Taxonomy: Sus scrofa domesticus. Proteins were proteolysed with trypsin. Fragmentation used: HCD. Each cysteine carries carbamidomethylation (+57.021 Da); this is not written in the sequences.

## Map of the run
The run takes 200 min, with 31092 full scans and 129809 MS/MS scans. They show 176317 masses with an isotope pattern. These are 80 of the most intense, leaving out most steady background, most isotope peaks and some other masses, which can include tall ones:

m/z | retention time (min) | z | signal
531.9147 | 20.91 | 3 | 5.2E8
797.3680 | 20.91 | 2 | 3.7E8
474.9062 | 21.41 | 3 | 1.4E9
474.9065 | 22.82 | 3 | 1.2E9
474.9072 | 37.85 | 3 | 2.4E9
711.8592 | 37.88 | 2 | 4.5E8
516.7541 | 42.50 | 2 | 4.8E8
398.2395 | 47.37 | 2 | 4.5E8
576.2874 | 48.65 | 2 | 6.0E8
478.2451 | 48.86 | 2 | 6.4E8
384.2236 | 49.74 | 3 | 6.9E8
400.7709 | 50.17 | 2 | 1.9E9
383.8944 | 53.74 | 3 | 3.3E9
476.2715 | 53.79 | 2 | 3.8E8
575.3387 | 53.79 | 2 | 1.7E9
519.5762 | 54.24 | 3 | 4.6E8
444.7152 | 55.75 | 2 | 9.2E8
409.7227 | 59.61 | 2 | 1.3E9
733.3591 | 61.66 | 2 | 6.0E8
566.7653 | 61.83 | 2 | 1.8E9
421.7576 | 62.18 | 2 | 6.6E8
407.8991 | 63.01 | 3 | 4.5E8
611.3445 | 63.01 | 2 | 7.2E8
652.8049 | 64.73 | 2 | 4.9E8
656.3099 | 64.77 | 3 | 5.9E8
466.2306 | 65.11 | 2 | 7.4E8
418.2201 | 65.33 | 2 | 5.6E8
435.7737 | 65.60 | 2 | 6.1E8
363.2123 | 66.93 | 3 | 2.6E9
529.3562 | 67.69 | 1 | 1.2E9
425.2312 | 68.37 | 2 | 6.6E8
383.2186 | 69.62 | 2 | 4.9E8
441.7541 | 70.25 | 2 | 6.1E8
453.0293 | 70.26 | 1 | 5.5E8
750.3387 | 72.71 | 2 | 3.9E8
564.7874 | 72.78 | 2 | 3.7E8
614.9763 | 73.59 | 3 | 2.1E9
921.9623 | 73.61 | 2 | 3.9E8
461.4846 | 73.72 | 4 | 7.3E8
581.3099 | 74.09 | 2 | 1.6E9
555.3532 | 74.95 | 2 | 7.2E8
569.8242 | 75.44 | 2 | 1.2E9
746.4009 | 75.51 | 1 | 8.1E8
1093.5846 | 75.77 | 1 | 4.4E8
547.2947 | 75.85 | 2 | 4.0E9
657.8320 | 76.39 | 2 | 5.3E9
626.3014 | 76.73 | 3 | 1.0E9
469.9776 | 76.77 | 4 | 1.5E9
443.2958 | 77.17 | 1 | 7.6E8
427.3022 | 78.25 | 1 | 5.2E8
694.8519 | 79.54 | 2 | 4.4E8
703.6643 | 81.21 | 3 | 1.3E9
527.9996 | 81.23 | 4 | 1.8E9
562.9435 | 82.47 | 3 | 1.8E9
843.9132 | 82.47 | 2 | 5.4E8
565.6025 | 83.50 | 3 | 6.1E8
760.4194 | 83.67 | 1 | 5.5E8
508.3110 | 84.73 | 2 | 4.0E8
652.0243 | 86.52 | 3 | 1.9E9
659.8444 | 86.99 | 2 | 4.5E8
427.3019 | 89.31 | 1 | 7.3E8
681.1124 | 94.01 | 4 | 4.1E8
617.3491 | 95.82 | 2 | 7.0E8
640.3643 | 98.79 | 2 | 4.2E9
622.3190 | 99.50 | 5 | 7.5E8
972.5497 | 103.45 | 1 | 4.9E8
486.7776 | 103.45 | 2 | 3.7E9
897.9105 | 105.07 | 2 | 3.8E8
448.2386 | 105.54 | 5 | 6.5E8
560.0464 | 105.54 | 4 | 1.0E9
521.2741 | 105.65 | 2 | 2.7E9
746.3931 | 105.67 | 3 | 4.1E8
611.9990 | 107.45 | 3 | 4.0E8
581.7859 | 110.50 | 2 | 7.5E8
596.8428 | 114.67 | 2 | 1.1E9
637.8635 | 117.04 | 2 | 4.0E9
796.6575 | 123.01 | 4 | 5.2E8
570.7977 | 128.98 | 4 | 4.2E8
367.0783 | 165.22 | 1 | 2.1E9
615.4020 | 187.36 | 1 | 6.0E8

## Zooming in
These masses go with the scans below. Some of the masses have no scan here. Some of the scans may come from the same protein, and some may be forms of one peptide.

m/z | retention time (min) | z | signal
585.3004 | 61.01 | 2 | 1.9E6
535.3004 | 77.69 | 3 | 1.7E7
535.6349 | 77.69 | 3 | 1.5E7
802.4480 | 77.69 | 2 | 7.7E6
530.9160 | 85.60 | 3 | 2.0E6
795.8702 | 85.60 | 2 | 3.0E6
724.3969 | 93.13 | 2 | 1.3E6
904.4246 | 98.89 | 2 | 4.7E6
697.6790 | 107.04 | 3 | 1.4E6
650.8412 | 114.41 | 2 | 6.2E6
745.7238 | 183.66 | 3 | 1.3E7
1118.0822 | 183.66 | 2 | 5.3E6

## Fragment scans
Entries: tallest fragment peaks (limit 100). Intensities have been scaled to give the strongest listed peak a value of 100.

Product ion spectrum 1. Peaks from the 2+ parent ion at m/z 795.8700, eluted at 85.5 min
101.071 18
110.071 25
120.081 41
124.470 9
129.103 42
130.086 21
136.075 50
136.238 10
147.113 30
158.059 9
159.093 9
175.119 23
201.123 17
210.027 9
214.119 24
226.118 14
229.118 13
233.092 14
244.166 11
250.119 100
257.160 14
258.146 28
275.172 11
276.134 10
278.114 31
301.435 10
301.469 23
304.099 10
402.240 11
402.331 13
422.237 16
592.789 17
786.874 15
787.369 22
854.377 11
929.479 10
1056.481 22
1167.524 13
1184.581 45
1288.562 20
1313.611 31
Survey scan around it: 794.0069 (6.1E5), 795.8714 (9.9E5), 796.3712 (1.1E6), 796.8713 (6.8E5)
First choice: NYEGAYREWFQK
ID confidence: 99%
From: Thiosulfate:glutathione sulfurtransferase isoform 1 (A0A480LCU5)
Fragment annotation: 250.119 -> a_2, 136.075 -> imm Y, 1184.581 -> y_9, 129.103 -> y_1-H2O, 120.081 -> imm F, 1313.611 -> y_10, 278.114 -> b_2, 147.113 -> y_1, 258.146 -> y_2-NH3, 787.369 -> precursor-NH3(2+), 130.086 -> y_1-NH3, 101.071 -> imm Q, 592.789 -> y_9(2+), 422.237 -> y_3, 786.874 -> precursor-H2O(2+), 257.160 -> y_2-H2O, 275.172 -> y_2, 854.377 -> b_7, 276.134 -> int FQ, 159.093 -> imm W

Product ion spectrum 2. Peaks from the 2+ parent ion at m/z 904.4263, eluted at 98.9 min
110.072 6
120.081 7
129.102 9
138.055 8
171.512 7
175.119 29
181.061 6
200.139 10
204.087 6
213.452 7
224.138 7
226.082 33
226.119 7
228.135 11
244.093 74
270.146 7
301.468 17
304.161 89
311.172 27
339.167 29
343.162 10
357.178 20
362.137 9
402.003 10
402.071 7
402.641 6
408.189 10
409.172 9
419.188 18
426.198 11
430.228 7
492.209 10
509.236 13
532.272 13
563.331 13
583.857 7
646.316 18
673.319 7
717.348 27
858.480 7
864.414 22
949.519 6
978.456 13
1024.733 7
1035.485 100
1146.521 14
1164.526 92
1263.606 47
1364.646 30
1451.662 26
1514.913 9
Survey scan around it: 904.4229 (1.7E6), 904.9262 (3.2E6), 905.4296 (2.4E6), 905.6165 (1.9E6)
First choice: ENLSTVEGNFANIDER
ID confidence: 99%
From: Dynactin subunit 2 (DCTN2, A0A5G2QD80)
Fragment annotation: 1035.485 -> y_9, 1164.526 -> y_10, 304.161 -> y_2, 244.093 -> b_2, 1263.606 -> y_11, 226.082 -> b_2-H2O, 1364.646 -> y_12, 175.119 -> y_1, 339.167 -> b_3-H2O, 717.348 -> y_6, 1451.662 -> y_13, 864.414 -> y_7, 357.178 -> b_3, 646.316 -> y_5, 419.188 -> y_3, 1146.521 -> y_10-H2O, 509.236 -> y_9-H2O(2+), 532.272 -> y_4, 978.456 -> y_8, 228.135 -> int NL, 426.198 -> b_4-H2O, 200.139 -> int NL-CO, 343.162 -> int NID, 120.081 -> imm F

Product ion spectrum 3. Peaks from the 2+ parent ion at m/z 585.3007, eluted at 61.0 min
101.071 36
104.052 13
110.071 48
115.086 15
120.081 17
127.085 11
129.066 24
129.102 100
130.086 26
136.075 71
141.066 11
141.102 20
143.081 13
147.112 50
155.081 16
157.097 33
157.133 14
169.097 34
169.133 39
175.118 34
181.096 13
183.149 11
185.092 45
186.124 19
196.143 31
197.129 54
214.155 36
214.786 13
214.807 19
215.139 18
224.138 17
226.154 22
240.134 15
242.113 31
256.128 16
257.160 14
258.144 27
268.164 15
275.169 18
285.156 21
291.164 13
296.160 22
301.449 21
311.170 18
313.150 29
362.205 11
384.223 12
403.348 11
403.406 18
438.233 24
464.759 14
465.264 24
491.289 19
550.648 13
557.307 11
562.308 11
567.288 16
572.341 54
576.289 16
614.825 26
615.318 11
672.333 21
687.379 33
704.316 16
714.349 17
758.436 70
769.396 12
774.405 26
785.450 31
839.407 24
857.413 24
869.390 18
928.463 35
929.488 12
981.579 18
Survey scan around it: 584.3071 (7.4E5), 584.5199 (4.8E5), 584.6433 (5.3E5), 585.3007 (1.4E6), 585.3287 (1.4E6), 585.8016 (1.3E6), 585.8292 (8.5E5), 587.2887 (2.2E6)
First choice: QLAGQSFYQK
ID confidence: 99%
From: Filamin-binding LIM protein 1 (FBLIM1, A0A8D1QPU3)
Fragment annotation: 129.102 -> y_1-H2O, 136.075 -> imm Y, 147.112 -> y_1, 101.071 -> a_1, 214.155 -> a_2, 258.144 -> y_2-NH3, 130.086 -> y_1-NH3, 857.413 -> y_7, 839.407 -> y_7-H2O, 438.233 -> y_3, 296.160 -> b_3-NH3, 672.333 -> y_5, 275.169 -> y_2, 714.349 -> b_7-H2O, 224.138 -> b_2-H2O, 120.081 -> imm F, 567.288 -> b_6-H2O, 576.289 -> precursor-H2O(2+), 257.160 -> y_2-H2O

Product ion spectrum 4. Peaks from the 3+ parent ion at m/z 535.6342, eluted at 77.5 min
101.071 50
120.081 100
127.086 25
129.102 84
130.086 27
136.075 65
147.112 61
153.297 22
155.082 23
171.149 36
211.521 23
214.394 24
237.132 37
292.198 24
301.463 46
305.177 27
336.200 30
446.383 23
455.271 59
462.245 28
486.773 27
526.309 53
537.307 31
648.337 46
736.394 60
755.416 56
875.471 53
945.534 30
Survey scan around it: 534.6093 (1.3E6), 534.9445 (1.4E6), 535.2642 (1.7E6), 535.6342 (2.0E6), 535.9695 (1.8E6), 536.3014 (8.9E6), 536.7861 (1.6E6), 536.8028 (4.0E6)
First choice: RGLQATQLAQGLGYK isolated at M+1
ID confidence: 90%
From: Thiosulfate:glutathione sulfurtransferase isoform 1 (A0A480LCU5)
Fragment annotation: 129.102 -> y_1-H2O, 136.075 -> imm Y, 147.112 -> y_1, 736.394 -> y_7, 455.271 -> b_4, 755.416 -> b_7, 526.309 -> b_5, 101.071 -> imm Q, 648.337 -> y_6-NH3, 537.307 -> y_5, 130.086 -> y_1-NH3, 305.177 -> b_6-H2O(2+)

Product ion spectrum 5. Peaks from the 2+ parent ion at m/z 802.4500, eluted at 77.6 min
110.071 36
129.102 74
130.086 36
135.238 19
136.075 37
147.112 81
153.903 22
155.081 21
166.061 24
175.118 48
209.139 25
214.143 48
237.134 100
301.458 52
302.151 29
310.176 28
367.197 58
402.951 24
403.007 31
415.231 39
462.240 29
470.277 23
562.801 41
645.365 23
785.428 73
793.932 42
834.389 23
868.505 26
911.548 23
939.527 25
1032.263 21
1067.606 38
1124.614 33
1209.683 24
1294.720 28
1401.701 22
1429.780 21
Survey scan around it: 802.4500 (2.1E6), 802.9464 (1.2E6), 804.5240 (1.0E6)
First choice: RGLQATQLAQGLGYK
ID confidence: 99%
From: Thiosulfate:glutathione sulfurtransferase isoform 1 (A0A480LCU5)
Fragment annotation: 147.112 -> y_1, 129.102 -> y_1-H2O, 367.197 -> y_3, 793.932 -> precursor-NH3(2+), 1067.606 -> b_10, 136.075 -> imm Y, 130.086 -> y_1-NH3, 1124.614 -> b_11, 1294.720 -> b_13, 310.176 -> y_2, 868.505 -> b_8, 939.527 -> b_9, 470.277 -> b_9(2+), 1429.780 -> y_14-H2O

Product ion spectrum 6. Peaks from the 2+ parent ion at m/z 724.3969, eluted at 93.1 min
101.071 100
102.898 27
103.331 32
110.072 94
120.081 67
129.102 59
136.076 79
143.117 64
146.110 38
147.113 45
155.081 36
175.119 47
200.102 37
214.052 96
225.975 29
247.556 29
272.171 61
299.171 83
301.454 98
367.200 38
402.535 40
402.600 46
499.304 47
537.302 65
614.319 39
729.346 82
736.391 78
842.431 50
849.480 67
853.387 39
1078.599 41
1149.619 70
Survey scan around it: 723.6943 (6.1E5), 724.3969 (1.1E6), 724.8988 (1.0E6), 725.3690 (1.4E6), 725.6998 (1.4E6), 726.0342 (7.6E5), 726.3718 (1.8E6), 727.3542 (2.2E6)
First choice: GLQATQLAQGLGYK
ID confidence: 99%
From: Thiosulfate:glutathione sulfurtransferase isoform 1 (A0A480LCU5)
Fragment annotation: 101.071 -> imm Q, 299.171 -> b_3, 136.076 -> imm Y, 736.391 -> y_7, 1149.619 -> y_11, 849.480 -> y_8, 537.302 -> y_5, 143.117 -> a_2, 129.102 -> y_1-H2O, 147.113 -> y_1, 1078.599 -> y_10, 367.200 -> y_3

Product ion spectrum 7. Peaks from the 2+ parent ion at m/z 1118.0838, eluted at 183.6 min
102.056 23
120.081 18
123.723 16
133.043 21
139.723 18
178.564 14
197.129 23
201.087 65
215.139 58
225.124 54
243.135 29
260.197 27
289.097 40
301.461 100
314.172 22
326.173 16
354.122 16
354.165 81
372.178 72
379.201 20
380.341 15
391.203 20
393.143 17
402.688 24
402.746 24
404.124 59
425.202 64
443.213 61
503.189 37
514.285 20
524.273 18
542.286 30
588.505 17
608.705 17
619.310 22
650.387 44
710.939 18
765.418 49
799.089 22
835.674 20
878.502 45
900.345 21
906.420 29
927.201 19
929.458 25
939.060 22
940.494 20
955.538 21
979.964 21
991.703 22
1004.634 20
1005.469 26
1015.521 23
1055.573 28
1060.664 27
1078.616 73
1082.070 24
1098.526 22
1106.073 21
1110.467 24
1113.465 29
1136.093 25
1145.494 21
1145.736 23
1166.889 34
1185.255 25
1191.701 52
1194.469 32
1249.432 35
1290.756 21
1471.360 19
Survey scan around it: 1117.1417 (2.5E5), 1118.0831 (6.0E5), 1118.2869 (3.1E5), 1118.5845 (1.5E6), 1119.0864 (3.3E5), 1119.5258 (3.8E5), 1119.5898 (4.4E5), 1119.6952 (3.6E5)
First choice: ELEAVCQDVLSLLDNYLIK
ID confidence: 99%
From: Tyrosine 3-monooxygenase/tryptophan 5-monooxygenase activation protein gamma (YWHAG, A0A4X1UM41)
Fragment annotation: 354.165 -> b_3-H2O, 1078.616 -> y_9, 372.178 -> b_3, 425.202 -> b_4-H2O, 443.213 -> b_4, 404.124 -> int CQD, 215.139 -> a_2, 225.124 -> b_2-H2O, 1191.701 -> y_10, 765.418 -> y_6, 878.502 -> y_7, 650.387 -> y_5, 542.286 -> b_5, 243.135 -> b_2, 260.197 -> y_2, 102.056 -> a_1, 314.172 -> int LEA, 1290.756 -> y_11, 133.043 -> imm C(cam), 514.285 -> a_5, 524.273 -> b_5-H2O, 393.143 -> int DNY

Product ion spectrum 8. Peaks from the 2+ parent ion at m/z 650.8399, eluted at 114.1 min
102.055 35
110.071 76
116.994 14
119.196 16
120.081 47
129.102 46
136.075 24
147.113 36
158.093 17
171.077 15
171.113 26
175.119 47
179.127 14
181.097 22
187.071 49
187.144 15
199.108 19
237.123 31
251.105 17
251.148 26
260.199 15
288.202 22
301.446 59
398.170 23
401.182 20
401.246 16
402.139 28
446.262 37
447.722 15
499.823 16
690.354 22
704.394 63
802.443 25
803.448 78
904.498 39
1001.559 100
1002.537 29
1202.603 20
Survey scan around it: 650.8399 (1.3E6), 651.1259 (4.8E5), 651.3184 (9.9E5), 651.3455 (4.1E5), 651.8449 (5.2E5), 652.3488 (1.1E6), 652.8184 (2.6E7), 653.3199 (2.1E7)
First choice: [Acetyl]-AGEPTVSLSELR
ID confidence: 99%
From: Thiosulfate:glutathione sulfurtransferase isoform 1 (A0A480LCU5)
Fragment annotation: 1001.559 -> y_9, 704.394 -> y_6, 175.119 -> y_1, 904.498 -> y_8, 102.055 -> imm E, 288.202 -> y_2, 158.093 -> y_1-NH3, 171.077 -> b_2

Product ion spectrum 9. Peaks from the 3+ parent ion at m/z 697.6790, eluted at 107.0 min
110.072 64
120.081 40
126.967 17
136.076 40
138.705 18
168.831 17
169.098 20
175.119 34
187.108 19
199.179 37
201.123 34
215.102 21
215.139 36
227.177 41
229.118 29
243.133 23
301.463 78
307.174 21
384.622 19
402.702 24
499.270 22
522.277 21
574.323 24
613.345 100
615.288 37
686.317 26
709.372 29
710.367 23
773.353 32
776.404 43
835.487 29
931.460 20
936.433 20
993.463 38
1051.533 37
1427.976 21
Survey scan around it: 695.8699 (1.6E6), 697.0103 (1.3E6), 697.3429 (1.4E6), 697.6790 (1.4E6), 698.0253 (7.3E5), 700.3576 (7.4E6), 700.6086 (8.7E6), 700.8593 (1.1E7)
First choice: ILLSVEPTDQ[Deamidated]GCYPLNNR isolated at M+1
ID confidence: 70%
Alternative assignments: ILLSVEPTDQGCYPLNNR isolated at M+2 (20%)
Deamidation and a 13C precursor both add about 1 Da.
From: Filamin-binding LIM protein 1 (FBLIM1, A0A8D1QPU3)
Fragment annotation (top candidate): 613.345 -> y_5, 776.404 -> y_6, 227.177 -> b_2, 136.076 -> imm Y, 993.463 -> y_8, 199.179 -> a_2, 175.119 -> y_1, 835.487 -> b_8-H2O, 499.270 -> y_4-NH3, 307.174 -> y_5(2+), 936.433 -> y_7

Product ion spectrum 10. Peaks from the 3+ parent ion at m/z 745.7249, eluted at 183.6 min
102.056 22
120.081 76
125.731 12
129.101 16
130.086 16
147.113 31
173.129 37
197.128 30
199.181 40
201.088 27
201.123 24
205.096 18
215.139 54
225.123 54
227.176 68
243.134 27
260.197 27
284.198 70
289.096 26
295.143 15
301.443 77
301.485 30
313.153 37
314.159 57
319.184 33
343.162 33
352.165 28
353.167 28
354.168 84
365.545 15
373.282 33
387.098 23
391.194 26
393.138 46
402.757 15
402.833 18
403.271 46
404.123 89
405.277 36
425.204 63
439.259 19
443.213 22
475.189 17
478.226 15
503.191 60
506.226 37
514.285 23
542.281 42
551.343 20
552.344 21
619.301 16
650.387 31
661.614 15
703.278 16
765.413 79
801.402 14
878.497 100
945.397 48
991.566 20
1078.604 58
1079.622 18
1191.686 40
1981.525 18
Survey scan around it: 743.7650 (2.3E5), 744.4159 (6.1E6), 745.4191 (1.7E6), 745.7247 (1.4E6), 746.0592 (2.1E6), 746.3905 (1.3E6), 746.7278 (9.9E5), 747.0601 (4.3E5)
The same neutral mass as scan 7, in a different charge state and at about the same time. Shared peaks include scan 7's b_4, b_5, y_2, y_5, y_6, y_7, y_9 and y_10.
First choice: ELEAVCQDVLSLLDNYLIK
ID confidence: 99%
From: Tyrosine 3-monooxygenase/tryptophan 5-monooxygenase activation protein gamma (YWHAG, A0A4X1UM41)
Fragment annotation: 878.497 -> y_7, 404.123 -> int CQD, 354.168 -> b_3-H2O, 765.413 -> y_6, 425.204 -> b_4-H2O, 503.191 -> int VCQD, 1078.604 -> y_9, 225.123 -> b_2-H2O, 215.139 -> a_2, 945.397 -> b_8, 393.138 -> int DNY, 542.281 -> b_5, 1191.686 -> y_10, 506.226 -> int LDNY, 343.162 -> int QDV, 373.282 -> y_3, 147.113 -> y_1, 650.387 -> y_5, 260.197 -> y_2, 243.134 -> b_2, 391.194 -> int NYL, 514.285 -> a_5, 102.056 -> a_1, 443.213 -> b_4, 130.086 -> y_1-NH3, 129.101 -> y_1-H2O

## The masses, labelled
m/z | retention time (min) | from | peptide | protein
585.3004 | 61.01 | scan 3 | QLAGQSFYQK | FBLIM1
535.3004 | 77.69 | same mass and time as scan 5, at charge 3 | RGLQATQLAQGLGYK | Thiosulfate:glutathione sulfurtransferase isoform 1 (A0A480LCU5)
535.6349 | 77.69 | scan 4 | RGLQATQLAQGLGYK isolated at M+1 | Thiosulfate:glutathione sulfurtransferase isoform 1 (A0A480LCU5)
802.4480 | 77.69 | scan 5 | RGLQATQLAQGLGYK | Thiosulfate:glutathione sulfurtransferase isoform 1 (A0A480LCU5)
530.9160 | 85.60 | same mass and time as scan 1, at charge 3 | NYEGAYREWFQK | Thiosulfate:glutathione sulfurtransferase isoform 1 (A0A480LCU5)
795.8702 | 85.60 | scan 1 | NYEGAYREWFQK | Thiosulfate:glutathione sulfurtransferase isoform 1 (A0A480LCU5)
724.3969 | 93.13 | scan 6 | GLQATQLAQGLGYK | Thiosulfate:glutathione sulfurtransferase isoform 1 (A0A480LCU5)
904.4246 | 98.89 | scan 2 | ENLSTVEGNFANIDER | DCTN2
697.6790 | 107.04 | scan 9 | ILLSVEPTDQ[Deamidated]GCYPLNNR isolated at M+1 (uncertain) | FBLIM1
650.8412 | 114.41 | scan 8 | [Acetyl]-AGEPTVSLSELR | Thiosulfate:glutathione sulfurtransferase isoform 1 (A0A480LCU5)
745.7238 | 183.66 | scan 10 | ELEAVCQDVLSLLDNYLIK | YWHAG
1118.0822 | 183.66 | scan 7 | ELEAVCQDVLSLLDNYLIK | YWHAG

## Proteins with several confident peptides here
- Scans 1, 4, 5, 6 and 8: 4 peptides of Thiosulfate:glutathione sulfurtransferase isoform 1 (A0A480LCU5). These scans cover residues 24-35, 106-120 and 124-135 of its 137 residues.
- Scans 3 and 9: 2 peptides of Filamin-binding LIM protein 1 (FBLIM1, A0A8D1QPU3). These scans cover residues 341-350 and 464-481 of its 497 residues.